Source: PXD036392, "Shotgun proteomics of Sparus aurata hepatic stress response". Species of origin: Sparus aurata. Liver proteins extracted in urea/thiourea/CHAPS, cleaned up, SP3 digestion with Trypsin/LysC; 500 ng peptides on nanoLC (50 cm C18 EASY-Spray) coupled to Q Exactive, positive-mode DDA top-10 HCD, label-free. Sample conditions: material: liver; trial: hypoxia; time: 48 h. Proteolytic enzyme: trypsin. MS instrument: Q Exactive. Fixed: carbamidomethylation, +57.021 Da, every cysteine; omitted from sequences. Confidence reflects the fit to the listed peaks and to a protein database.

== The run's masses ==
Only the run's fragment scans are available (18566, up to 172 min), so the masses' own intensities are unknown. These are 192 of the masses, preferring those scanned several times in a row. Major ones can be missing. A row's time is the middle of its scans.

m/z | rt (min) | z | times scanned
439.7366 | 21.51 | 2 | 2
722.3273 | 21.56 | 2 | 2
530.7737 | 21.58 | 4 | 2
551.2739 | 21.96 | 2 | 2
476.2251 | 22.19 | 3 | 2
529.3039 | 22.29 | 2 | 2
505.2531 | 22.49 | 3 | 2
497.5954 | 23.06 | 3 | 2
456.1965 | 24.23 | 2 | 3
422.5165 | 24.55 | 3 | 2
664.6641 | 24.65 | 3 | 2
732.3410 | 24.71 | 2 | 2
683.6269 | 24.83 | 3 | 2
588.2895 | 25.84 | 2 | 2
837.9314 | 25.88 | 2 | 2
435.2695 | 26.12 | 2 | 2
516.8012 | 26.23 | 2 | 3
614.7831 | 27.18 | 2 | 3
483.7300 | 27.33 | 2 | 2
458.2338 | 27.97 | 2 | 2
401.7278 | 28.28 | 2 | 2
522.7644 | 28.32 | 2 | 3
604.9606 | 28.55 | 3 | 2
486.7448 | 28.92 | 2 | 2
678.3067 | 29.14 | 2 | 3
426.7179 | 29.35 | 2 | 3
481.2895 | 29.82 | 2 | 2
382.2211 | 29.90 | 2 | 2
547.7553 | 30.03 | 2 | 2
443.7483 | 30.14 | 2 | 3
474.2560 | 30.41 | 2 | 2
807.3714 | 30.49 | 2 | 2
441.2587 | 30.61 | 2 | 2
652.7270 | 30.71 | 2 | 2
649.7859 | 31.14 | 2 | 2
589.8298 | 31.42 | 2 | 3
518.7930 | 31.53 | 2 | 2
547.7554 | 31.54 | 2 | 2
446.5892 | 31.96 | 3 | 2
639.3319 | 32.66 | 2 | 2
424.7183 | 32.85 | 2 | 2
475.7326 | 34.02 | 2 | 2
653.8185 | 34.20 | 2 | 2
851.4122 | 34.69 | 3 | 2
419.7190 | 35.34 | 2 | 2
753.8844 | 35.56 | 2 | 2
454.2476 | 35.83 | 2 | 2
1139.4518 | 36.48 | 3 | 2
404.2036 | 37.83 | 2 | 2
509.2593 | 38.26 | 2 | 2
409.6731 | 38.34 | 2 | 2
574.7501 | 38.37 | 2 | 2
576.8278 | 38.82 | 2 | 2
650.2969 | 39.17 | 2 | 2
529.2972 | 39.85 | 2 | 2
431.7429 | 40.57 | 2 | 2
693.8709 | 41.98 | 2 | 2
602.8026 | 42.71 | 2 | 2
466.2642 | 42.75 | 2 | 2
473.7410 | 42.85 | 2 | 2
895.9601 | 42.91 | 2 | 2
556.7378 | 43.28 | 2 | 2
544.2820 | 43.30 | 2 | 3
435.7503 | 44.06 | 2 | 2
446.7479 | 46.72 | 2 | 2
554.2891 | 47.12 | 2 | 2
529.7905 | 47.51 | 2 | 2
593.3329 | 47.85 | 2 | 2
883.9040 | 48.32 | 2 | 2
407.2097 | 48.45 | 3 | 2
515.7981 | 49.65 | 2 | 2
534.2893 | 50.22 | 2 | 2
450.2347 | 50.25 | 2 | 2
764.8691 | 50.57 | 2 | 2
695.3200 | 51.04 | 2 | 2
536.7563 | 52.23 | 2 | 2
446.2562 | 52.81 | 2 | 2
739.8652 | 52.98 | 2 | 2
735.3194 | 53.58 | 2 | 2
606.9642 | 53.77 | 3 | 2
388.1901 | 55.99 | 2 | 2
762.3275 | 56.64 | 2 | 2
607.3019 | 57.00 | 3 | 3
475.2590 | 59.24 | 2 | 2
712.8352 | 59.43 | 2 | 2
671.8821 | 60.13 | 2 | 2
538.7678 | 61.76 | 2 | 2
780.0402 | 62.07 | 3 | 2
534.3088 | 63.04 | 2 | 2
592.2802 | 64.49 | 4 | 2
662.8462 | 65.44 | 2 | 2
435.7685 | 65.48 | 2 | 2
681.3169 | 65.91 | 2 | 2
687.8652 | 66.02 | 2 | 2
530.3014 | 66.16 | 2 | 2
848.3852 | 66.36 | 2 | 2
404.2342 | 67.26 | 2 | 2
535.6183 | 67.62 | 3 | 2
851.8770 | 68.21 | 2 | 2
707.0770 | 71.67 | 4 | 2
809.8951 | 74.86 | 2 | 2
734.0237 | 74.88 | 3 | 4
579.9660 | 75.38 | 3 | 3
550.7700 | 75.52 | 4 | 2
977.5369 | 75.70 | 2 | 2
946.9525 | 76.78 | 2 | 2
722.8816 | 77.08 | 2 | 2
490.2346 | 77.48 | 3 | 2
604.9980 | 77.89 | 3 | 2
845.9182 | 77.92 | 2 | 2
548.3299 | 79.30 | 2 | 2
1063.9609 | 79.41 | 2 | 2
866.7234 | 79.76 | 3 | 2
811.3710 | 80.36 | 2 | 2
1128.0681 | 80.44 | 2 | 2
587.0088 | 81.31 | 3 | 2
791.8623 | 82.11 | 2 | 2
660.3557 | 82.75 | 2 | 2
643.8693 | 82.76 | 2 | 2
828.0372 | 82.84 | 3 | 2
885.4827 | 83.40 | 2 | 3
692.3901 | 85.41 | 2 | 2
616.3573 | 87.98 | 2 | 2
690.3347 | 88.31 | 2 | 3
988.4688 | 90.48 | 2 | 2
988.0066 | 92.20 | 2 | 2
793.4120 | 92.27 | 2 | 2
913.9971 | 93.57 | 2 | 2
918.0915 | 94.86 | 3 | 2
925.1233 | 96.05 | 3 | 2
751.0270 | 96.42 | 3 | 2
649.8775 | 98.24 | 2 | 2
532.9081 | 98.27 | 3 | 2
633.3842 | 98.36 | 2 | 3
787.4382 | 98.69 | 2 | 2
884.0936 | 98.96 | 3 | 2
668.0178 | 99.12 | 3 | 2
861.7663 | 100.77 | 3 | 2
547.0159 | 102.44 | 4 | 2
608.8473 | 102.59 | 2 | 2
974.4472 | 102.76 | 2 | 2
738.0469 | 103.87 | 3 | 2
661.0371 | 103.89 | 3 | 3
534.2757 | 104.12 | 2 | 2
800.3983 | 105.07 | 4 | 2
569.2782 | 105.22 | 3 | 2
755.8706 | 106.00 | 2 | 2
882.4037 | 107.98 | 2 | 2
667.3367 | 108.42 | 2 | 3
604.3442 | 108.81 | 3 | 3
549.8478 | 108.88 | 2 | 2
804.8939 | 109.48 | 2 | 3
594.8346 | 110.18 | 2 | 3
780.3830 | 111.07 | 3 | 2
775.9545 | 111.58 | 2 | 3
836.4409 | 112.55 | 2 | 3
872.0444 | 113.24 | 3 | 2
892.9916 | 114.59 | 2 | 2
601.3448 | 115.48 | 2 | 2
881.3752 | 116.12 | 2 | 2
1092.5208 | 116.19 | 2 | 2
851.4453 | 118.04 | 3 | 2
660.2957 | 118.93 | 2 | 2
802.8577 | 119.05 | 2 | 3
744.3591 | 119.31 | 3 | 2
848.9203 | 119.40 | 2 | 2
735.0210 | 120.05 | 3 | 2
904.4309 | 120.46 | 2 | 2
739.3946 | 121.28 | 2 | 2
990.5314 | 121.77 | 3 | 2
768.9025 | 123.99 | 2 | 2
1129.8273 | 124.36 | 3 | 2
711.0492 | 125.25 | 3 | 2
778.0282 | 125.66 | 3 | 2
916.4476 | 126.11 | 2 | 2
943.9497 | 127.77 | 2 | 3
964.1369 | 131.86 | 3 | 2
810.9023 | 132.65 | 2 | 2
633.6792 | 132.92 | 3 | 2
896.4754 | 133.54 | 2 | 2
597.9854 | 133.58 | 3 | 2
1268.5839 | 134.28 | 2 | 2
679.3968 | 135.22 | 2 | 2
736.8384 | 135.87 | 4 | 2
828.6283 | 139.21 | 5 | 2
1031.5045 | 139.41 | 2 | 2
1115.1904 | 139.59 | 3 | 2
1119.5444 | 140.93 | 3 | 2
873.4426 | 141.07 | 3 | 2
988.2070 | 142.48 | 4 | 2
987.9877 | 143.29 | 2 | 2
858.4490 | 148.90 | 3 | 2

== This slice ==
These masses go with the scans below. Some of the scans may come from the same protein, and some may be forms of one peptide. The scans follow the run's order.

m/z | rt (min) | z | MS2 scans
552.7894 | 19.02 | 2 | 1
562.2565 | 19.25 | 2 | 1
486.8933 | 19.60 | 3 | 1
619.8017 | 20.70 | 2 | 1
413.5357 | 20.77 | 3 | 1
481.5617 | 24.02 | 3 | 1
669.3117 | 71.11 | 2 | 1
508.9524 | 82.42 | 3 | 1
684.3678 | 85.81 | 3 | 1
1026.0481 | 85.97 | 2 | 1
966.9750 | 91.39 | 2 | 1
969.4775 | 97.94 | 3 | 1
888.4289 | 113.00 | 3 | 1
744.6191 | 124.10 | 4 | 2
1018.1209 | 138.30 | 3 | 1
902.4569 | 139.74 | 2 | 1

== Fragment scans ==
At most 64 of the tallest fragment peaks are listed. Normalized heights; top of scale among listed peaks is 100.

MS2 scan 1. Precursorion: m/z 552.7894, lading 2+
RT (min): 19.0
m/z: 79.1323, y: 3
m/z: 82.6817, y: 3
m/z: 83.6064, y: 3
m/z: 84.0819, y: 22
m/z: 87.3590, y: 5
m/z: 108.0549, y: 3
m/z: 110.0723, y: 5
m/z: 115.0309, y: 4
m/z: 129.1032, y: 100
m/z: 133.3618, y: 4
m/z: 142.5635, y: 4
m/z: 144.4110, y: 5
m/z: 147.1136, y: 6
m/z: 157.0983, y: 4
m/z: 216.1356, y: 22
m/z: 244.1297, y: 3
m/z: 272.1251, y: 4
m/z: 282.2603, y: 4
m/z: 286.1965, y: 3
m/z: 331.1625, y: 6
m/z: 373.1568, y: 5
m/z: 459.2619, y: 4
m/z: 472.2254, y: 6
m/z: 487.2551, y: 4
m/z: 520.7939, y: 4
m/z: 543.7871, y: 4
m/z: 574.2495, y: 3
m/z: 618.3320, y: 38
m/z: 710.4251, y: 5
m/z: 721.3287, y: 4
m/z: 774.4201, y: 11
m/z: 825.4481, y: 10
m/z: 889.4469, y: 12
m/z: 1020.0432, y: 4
Peptide: SKDGVPQM[+15.9949]VK 90%
Fragment matches:
147.1136 → y1
618.3320 → y5
774.4201 → y7
889.4469 → y8
216.1356 → b2
331.1625 → b3
487.2551 → b5
244.1297 → b5^2
129.1032 → y1-H2O
710.4251 → y7-CH4SO
825.4481 → y8-CH4SO
459.2619 → a5
520.7939 → parent-CH4SO^2
543.7871 → parent-H2O^2
272.1251 → internal DGV
373.1568 → internal PQM[+15.9949]
472.2254 → internal VPQM[+15.9949]
84.0819 → immonium K-NH3

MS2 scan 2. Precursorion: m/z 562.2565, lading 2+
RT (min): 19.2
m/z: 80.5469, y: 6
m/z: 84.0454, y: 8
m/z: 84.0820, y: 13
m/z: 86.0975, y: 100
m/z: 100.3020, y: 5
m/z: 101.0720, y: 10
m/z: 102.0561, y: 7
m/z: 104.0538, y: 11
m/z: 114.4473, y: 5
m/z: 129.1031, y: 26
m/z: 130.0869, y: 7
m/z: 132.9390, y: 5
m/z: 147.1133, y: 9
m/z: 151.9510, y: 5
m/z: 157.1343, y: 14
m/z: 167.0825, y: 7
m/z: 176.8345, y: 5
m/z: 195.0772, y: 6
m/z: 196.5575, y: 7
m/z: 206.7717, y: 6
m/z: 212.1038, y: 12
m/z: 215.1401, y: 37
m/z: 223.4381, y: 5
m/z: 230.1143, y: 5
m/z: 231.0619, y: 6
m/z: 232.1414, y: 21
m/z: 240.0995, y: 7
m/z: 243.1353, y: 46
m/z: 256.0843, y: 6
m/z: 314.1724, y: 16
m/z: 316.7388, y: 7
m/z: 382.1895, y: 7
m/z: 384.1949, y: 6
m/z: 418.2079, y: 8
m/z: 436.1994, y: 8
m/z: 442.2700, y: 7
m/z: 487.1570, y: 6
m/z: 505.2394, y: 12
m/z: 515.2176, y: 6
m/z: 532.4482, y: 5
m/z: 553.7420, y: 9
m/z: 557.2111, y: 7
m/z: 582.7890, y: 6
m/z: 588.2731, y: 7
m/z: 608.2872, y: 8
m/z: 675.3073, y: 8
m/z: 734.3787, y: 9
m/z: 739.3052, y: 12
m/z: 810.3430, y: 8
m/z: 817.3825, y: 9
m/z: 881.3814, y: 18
Peptide: IEAASM[+15.9949]SGEGR 99%
Fragment matches:
232.1414 → y2
418.2079 → y4
505.2394 → y5
739.3052 → y7
810.3430 → y8
881.3814 → y9
243.1353 → b2
314.1724 → b3
588.2731 → y6-CH4SO
675.3073 → y7-CH4SO
817.3825 → y9-CH4SO
215.1401 → a2
553.7420 → parent-NH3^2
212.1038 → internal AAS-H2O
230.1143 → internal AAS
84.0454 → immonium E-H2O
86.0975 → immonium L/I
102.0561 → immonium E
104.0538 → immonium M

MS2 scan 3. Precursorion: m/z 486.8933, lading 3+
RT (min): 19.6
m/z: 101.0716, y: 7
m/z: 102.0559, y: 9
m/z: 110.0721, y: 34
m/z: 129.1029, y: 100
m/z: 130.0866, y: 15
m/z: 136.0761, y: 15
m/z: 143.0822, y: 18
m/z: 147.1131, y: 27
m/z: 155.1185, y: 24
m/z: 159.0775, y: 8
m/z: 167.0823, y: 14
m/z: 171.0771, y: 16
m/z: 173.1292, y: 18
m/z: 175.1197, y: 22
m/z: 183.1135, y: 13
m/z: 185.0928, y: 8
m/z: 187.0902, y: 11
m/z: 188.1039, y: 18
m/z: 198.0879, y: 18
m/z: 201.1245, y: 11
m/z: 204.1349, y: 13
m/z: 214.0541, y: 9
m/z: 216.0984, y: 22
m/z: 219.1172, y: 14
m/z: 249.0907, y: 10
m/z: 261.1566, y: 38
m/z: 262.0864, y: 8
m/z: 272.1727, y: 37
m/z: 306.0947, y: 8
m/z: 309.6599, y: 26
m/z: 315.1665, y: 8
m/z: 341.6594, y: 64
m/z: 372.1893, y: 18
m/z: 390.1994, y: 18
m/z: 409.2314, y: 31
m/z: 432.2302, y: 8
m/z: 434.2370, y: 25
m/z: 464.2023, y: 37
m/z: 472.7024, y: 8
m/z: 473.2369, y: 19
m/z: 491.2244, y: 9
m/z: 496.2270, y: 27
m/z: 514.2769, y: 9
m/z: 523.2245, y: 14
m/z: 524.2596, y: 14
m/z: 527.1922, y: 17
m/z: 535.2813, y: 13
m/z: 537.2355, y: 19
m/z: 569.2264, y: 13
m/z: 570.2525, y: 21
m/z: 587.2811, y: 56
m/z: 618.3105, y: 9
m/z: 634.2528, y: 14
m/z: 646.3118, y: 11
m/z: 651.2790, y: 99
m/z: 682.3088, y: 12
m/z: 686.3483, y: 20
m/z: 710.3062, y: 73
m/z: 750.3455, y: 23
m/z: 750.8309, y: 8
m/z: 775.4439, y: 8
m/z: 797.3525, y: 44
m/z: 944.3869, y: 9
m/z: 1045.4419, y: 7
Peptide: NTVVTM[+15.9949]SGEDHPR 99%
Fragment matches:
175.1197 → y1
272.1727 → y2
409.2314 → y3
524.2596 → y4
797.3525 → y7
944.3869 → y8
472.7024 → y8^2
1045.4419 → y9
523.2245 → y9^2
216.0984 → b2
315.1665 → b3
491.2244 → y9-CH4SO^2
198.0879 → b2-H2O
188.1039 → a2
102.0559 → immonium E
110.0721 → immonium H

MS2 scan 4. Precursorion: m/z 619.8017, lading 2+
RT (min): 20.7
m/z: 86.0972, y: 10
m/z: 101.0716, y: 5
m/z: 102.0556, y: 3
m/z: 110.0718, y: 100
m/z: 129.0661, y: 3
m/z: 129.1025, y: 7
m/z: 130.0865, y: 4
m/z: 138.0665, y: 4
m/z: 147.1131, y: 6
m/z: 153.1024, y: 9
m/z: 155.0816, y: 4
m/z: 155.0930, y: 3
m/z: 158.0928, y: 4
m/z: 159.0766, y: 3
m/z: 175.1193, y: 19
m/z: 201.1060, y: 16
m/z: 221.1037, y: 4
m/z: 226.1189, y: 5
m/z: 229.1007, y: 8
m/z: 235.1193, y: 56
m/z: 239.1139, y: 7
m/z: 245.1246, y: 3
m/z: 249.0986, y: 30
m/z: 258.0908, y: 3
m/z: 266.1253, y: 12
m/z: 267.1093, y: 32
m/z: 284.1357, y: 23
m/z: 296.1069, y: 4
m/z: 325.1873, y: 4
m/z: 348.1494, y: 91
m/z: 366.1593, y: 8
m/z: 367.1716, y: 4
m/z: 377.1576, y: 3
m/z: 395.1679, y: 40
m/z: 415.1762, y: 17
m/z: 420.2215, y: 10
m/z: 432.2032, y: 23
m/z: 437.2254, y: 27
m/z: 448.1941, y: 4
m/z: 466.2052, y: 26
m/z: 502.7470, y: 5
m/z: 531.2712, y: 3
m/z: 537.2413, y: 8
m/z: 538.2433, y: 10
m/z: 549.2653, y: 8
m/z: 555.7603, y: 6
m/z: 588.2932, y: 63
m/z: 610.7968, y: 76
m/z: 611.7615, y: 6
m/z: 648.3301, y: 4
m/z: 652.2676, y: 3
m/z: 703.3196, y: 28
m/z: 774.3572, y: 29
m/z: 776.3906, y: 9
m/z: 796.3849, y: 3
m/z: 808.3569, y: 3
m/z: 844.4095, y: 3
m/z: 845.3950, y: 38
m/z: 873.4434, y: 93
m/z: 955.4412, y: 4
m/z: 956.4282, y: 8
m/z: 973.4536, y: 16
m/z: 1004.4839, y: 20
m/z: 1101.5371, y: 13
Peptide: HPMPGAVESASR 99%
Fragment matches:
175.1193 → y1
420.2215 → y4
549.2653 → y5
648.3301 → y6
776.3906 → y8
873.4434 → y9
437.2254 → y9^2
1004.4839 → y10
502.7470 → y10^2
1101.5371 → y11
235.1193 → b2
366.1593 → b3
158.0928 → y1-NH3
245.1246 → y2-NH3
348.1494 → b3-H2O
610.7968 → parent-H2O^2
101.0716 → internal GA-CO
129.0661 → internal GA
155.0816 → internal PG
159.0766 → internal SA
201.1060 → internal PM-CO
226.1189 → internal PGA
229.1007 → internal PM
325.1873 → internal PGAV
102.0556 → immonium E
110.0718 → immonium H

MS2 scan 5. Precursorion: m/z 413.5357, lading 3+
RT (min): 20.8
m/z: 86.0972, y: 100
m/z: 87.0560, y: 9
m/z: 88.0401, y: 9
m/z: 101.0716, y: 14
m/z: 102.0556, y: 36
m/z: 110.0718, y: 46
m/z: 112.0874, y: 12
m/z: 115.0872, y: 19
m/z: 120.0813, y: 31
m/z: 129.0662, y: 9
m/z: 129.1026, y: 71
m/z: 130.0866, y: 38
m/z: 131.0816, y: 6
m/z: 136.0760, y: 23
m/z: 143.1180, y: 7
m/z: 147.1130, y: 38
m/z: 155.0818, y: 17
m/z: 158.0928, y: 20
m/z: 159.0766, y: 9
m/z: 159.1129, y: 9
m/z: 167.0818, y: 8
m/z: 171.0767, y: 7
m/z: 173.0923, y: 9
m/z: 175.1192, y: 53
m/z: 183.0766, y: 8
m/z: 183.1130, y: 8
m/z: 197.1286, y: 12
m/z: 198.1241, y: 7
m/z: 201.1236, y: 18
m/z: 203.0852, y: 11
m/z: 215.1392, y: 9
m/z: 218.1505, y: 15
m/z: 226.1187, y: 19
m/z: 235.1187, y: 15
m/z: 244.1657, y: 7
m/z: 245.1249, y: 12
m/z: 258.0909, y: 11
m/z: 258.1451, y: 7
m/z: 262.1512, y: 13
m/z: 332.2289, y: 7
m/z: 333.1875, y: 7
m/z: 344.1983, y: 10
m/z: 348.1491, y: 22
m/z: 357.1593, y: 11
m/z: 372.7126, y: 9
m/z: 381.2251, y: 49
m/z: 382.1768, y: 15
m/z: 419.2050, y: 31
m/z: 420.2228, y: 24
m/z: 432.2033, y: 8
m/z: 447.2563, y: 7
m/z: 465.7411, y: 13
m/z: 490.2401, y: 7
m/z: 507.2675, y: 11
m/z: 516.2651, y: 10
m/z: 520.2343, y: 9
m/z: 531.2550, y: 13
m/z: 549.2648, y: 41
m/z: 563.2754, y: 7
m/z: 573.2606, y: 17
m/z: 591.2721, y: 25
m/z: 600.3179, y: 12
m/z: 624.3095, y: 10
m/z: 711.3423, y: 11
Same neutral mass as scan 4, at another charge and at about the same time. Recurring here: that scan's b2, y1, y4 and y5.
Peptide: HPMPGAVESASR 99%
Fragment matches:
175.1192 → y1
262.1512 → y2
333.1875 → y3
420.2228 → y4
549.2648 → y5
235.1187 → b2
520.2343 → b5
591.2721 → b6
158.0928 → y1-NH3
245.1249 → y2-NH3
531.2550 → y5-H2O
348.1491 → b3-H2O
573.2606 → b6-H2O
563.2754 → a6
226.1187 → internal PGA
357.1593 → internal MPGA
102.0556 → immonium E
110.0718 → immonium H
112.0874 → immonium R-NH3

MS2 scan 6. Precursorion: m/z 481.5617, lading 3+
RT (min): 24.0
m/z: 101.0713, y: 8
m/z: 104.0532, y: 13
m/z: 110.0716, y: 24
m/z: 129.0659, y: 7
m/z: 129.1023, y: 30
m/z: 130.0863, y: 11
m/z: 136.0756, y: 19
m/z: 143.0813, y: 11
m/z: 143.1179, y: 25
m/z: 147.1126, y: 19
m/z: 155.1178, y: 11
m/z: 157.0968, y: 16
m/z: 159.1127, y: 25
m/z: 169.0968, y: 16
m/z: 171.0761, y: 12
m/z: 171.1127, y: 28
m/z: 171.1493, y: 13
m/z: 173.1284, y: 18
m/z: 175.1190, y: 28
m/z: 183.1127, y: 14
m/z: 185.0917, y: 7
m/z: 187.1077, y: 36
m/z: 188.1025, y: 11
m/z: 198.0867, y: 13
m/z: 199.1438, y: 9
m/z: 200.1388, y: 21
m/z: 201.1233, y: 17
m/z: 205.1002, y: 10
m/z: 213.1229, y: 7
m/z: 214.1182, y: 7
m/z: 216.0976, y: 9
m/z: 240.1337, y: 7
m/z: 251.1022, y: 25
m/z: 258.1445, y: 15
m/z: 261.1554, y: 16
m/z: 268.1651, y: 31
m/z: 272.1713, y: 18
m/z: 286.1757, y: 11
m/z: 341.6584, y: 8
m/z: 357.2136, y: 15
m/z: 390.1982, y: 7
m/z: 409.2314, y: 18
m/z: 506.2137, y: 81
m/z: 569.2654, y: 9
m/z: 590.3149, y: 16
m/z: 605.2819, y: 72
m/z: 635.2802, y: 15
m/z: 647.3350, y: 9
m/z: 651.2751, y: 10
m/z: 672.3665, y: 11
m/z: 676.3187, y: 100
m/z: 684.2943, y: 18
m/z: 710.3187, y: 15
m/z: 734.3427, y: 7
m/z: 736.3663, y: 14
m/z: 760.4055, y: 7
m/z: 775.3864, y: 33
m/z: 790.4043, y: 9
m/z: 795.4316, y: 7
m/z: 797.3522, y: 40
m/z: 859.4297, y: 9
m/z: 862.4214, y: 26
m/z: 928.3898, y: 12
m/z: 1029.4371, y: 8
Relative to scan 3, the neutral mass is about 15.99 Da lighter. Shared peaks include that scan's b2, y1, y2, y3 and y7. Shifted by that mass: scan 3's y8 to 928.3898, y9 to 1029.4371.
Peptide: NTVVTMSGEDHPR 99%
Fragment matches:
175.1190 → y1
272.1713 → y2
409.2314 → y3
710.3187 → y6
797.3522 → y7
928.3898 → y8
1029.4371 → y9
216.0976 → b2
635.2802 → y5-H2O
506.2137 → y9-H2O^2
605.2819 → y11-H2O^2
198.0867 → b2-H2O
188.1025 → a2
104.0532 → immonium M
110.0716 → immonium H

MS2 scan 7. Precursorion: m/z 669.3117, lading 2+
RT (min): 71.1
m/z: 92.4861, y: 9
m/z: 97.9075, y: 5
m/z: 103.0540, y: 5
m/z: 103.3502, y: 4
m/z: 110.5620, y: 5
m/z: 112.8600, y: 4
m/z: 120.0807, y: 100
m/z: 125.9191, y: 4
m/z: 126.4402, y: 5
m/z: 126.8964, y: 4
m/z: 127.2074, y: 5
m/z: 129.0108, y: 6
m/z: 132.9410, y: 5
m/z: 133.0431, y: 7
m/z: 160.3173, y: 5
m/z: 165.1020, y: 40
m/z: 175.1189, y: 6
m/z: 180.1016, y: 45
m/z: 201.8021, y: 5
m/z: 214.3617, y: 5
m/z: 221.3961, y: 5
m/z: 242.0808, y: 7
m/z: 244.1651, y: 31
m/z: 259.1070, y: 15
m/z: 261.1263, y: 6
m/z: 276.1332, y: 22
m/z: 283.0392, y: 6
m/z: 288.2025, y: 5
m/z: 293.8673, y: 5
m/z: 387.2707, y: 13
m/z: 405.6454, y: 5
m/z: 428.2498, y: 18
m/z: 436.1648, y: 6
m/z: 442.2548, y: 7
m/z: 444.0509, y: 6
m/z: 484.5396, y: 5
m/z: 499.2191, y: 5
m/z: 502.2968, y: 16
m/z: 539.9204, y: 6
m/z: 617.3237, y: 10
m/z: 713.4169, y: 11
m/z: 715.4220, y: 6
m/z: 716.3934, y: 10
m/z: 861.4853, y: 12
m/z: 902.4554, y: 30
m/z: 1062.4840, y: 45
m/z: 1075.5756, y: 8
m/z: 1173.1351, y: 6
Peptide: FQCGEVDDVLR 99%
Fragment matches:
175.1189 → y1
288.2025 → y2
387.2707 → y3
502.2968 → y4
617.3237 → y5
716.3934 → y6
902.4554 → y8
1062.4840 → y9
276.1332 → b2
436.1648 → b3
259.1070 → b2-NH3
120.0807 → immonium F
133.0431 → immonium C(cam)

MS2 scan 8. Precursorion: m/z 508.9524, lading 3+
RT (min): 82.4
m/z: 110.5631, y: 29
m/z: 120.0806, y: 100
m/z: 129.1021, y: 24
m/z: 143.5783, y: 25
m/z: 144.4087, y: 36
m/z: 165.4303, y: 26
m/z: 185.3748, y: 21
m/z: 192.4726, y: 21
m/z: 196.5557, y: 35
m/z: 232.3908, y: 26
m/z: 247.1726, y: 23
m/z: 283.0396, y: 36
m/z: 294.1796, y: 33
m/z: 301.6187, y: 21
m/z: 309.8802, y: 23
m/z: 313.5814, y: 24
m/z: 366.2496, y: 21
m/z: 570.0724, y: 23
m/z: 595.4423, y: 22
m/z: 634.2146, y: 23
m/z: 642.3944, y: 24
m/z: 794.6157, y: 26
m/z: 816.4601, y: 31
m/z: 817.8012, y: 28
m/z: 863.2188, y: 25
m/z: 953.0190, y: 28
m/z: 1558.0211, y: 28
Peptide: AVFLVGQTYVTQAK 40%
Fragment matches:
816.4601 → b8
129.1021 → y1-H2O
120.0806 → immonium F

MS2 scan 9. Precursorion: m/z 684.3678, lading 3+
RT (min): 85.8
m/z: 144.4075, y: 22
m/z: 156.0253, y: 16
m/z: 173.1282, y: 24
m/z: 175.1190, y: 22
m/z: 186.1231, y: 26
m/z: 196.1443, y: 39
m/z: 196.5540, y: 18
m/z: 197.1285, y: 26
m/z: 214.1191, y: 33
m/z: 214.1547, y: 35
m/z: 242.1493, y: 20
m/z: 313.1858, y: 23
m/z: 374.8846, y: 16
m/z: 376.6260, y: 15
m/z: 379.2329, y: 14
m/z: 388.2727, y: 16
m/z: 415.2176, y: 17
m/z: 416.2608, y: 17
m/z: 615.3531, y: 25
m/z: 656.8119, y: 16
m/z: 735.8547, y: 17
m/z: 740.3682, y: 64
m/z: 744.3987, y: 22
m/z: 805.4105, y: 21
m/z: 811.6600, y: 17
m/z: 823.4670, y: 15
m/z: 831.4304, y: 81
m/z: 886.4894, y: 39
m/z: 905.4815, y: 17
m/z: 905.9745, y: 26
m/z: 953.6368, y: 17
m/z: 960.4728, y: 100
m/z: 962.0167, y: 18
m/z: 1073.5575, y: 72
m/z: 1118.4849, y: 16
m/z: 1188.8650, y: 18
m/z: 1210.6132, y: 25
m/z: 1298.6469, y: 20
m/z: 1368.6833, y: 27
Peptide: QLSLLQASHLESEQALQR 99%
Fragment matches:
175.1190 → y1
416.2608 → y3
615.3531 → y5
744.3987 → y6
831.4304 → y7
960.4728 → y8
1073.5575 → y9
1210.6132 → y10
1368.6833 → y12
805.4105 → y14^2
905.4815 → y16^2
962.0167 → y17^2
242.1493 → b2
740.3682 → y13-NH3^2
823.4670 → b8-H2O
214.1547 → a2
313.1858 → internal LQA

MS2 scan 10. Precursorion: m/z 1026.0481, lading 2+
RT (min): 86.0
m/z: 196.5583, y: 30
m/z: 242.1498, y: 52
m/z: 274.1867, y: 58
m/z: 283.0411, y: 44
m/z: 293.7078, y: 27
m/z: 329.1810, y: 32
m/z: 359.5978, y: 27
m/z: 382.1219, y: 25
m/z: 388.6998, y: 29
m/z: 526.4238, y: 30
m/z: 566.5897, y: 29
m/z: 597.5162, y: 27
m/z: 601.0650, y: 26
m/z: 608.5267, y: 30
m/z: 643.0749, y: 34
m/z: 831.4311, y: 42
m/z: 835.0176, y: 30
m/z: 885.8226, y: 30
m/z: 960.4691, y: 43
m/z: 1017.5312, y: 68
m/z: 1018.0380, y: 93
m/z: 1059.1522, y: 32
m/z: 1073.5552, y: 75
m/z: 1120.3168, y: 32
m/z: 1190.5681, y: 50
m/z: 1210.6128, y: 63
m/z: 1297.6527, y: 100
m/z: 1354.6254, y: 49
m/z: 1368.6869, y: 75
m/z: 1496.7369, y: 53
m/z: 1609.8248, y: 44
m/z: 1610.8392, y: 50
Same neutral mass as scan 9, at another charge and at about the same time. Recurring here: that scan's b2, y7, y8, y9, y10 and y12.
Peptide: QLSLLQASHLESEQALQR 99%
Fragment matches:
831.4311 → y7
960.4691 → y8
1073.5552 → y9
1210.6128 → y10
1297.6527 → y11
1368.6869 → y12
1496.7369 → y13
1609.8248 → y14
242.1498 → b2
329.1810 → b3
1017.5312 → parent-NH3^2
1018.0380 → parent-NH3^2 isotope
1610.8392 → y14 isotope

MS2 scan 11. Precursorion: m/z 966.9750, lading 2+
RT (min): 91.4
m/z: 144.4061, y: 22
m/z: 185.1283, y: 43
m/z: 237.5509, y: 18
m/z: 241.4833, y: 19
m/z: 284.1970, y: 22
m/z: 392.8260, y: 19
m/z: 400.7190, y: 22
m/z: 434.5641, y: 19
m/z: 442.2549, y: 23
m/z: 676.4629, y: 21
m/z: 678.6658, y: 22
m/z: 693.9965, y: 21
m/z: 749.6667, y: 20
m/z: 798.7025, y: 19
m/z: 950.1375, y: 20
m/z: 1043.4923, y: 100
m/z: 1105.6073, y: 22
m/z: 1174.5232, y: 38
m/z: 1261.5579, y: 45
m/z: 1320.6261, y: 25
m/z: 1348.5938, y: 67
Peptide: ALVSTISSMPFSEAEAHR 90%
Fragment matches:
1043.4923 → y9
1174.5232 → y10
1261.5579 → y11
1348.5938 → y12
185.1283 → b2
284.1970 → b3

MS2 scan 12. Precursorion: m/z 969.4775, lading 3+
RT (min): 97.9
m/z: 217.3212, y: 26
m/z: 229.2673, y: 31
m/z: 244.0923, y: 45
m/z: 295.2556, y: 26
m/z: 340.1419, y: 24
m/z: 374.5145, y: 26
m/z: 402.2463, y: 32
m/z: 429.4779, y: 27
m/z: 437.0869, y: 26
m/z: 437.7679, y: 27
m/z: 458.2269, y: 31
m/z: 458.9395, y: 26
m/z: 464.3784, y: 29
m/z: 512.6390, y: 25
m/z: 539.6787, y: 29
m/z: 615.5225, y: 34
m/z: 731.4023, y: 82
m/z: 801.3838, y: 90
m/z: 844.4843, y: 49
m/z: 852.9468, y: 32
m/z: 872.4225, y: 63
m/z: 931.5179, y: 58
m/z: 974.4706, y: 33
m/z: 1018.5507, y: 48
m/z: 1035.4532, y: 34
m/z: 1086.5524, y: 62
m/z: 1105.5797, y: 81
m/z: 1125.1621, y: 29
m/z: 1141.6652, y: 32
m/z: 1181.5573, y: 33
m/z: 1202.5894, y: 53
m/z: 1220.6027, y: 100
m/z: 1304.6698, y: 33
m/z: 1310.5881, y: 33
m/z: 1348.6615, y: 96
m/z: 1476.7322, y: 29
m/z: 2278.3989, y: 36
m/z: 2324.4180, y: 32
Peptide: SRNDSLQATLDQTQQDSSSLSELQVR 90%
Fragment matches:
402.2463 → y3
731.4023 → y6
844.4843 → y7
931.5179 → y8
1018.5507 → y9
1105.5797 → y10
1220.6027 → y11
1348.6615 → y12
1476.7322 → y13
801.3838 → b7
872.4225 → b8
1086.5524 → b10
1202.5894 → y11-H2O
244.0923 → internal DQ
458.2269 → internal TLDQ

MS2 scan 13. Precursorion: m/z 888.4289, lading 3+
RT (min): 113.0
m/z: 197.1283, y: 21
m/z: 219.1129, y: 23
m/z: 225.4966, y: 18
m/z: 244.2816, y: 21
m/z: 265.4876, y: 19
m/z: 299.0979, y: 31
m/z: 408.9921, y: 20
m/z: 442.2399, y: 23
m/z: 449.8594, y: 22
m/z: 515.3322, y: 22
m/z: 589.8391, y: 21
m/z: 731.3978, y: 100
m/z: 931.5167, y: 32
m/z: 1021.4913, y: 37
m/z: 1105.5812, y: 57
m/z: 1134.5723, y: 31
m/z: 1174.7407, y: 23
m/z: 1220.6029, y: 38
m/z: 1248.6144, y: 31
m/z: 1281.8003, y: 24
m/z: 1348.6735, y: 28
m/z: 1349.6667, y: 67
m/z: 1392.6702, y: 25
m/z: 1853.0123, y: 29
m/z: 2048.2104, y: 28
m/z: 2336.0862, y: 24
Relative to scan 12, the neutral mass is about 243.15 Da lighter. Recurring here: scan 12's y6, y8, y10, y11 and y12.
Peptide: NDSLQATLDQTQQDSSSLSELQVR 90%
Fragment matches:
515.3322 → y4
731.3978 → y6
931.5167 → y8
1105.5812 → y10
1220.6029 → y11
1348.6735 → y12
299.0979 → b3-H2O

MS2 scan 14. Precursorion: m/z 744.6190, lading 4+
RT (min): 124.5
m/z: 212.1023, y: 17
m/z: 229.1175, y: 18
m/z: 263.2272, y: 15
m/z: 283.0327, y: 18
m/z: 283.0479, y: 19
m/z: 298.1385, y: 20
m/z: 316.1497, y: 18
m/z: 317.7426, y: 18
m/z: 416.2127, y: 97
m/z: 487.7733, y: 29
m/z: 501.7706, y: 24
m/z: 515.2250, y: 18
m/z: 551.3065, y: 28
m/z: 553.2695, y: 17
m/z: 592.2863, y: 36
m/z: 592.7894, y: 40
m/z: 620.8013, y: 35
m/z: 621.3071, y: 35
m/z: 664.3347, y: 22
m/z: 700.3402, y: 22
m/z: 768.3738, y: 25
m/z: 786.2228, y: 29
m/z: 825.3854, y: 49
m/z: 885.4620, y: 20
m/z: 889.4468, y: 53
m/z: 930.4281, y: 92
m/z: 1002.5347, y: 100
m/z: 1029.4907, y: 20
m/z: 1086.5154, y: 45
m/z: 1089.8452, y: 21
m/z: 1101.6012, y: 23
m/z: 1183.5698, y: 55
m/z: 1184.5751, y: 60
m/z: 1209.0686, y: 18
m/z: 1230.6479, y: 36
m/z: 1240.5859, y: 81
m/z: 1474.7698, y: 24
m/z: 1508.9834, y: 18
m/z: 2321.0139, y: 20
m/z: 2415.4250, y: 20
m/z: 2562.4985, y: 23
Peptide: DGFPAVLGHEGAGIVESVGPGVTEFHPGDK 90%
Fragment matches:
416.2127 → y4
553.2695 → y5
700.3402 → y6
930.4281 → y8
1029.4907 → y9
1086.5154 → y10
1183.5698 → y11
592.2863 → y11^2
1240.5859 → y12
620.8013 → y12^2
212.1023 → internal GPG
298.1385 → internal VES-H2O
316.1497 → internal VES
515.2250 → internal TEFH
592.7894 → y11^2 isotope
621.3071 → y12^2 isotope
1184.5751 → y11 isotope

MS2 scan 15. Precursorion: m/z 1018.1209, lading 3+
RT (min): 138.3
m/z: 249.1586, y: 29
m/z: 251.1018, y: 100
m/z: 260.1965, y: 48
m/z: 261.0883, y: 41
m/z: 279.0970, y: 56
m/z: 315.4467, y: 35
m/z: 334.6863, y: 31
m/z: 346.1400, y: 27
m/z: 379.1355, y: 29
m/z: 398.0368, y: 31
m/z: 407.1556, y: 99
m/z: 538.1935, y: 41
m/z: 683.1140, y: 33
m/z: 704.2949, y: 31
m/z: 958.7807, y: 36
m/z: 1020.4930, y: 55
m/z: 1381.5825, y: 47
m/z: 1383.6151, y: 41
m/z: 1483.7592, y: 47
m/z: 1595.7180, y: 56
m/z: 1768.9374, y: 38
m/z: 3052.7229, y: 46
Peptide: DYQMVDINDSYLTLMDDSGDTREDLK 90%
Fragment matches:
260.1965 → y2
1020.4930 → y9
1381.5825 → y12
1595.7180 → y14
279.0970 → b2
407.1556 → b3
538.1935 → b4
261.0883 → b2-H2O
251.1018 → a2
346.1400 → internal MVD

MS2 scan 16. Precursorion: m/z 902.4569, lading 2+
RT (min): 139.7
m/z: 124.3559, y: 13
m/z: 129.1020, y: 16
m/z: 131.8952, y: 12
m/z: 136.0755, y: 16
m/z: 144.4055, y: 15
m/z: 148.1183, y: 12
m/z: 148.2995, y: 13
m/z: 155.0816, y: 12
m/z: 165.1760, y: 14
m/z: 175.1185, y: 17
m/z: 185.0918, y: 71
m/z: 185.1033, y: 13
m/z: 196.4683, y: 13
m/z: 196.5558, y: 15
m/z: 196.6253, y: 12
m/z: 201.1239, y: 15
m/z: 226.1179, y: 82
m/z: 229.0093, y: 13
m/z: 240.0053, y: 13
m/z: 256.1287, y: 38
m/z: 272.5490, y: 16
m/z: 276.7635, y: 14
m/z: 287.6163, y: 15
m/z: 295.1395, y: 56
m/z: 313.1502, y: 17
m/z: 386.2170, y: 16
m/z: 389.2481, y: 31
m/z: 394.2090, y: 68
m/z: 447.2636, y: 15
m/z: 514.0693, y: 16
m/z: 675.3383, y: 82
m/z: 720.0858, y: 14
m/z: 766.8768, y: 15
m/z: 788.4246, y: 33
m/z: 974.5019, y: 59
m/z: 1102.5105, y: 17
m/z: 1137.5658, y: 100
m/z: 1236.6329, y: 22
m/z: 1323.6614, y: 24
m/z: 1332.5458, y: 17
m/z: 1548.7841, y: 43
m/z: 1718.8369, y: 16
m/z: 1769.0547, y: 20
Peptide: [+42.0106]-AAAPQSVYWLGNDTLR 99%
Fragment matches:
175.1185 → y1
389.2481 → y3
675.3383 → y6
788.4246 → y7
974.5019 → y8
1137.5658 → y9
1236.6329 → y10
1323.6614 → y11
1548.7841 → y13
185.0918 → b2
256.1287 → b3
226.1179 → internal PQ
295.1395 → internal PQS-H2O
313.1502 → internal PQS
136.0755 → immonium Y

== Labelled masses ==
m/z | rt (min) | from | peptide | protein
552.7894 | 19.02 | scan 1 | SKDGVPQM[+15.9949]VK | Alcohol dehydrogenase 1 (A0A671WN04)
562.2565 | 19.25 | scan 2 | IEAASM[+15.9949]SGEGR | LRP1
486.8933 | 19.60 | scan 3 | NTVVTM[+15.9949]SGEDHPR | LRP1
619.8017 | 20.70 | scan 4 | HPMPGAVESASR | CAD
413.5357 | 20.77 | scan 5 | HPMPGAVESASR | CAD
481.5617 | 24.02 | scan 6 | NTVVTMSGEDHPR | LRP1
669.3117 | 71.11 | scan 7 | FQCGEVDDVLR | ALDH1L1
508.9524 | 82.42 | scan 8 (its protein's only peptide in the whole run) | AVFLVGQTYVTQAK (only a guess) | KIFBP, if the peptide is right (rests on one peptide)
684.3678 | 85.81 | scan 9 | QLSLLQASHLESEQALQR | RRBP1
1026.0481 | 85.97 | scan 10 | QLSLLQASHLESEQALQR | RRBP1
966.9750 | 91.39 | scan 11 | ALVSTISSMPFSEAEAHR | RRBP1
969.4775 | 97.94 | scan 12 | SRNDSLQATLDQTQQDSSSLSELQVR | RRBP1
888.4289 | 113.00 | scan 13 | NDSLQATLDQTQQDSSSLSELQVR | RRBP1
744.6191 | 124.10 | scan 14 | DGFPAVLGHEGAGIVESVGPGVTEFHPGDK | Alcohol dehydrogenase 1 (A0A671WN04)
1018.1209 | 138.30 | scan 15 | DYQMVDINDSYLTLMDDSGDTREDLK | eif5a2
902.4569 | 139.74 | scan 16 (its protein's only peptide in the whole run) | [+42.0106]-AAAPQSVYWLGNDTLR | PEPD (rests on one peptide)

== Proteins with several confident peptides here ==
- Scans 1 and 14: 2 peptides of Alcohol dehydrogenase 1 (LOC115566466, A0A671WN04). These scans cover residues 61-90 and 325-334 of its 398 residues.
- Scans 2, 3 and 6: 2 peptides of LDL receptor related protein 1 (LRP1, A0A671UYE3). These scans cover residues 1443-1453 and 2350-2362 of its 4526 residues.
- Scans 9, 10, 11, 12 and 13: 4 peptides of Ribosome binding protein 1a (RRBP1, A0A671YV38). These scans cover residues 317-334, 530-547 and 561-586 of its 1092 residues.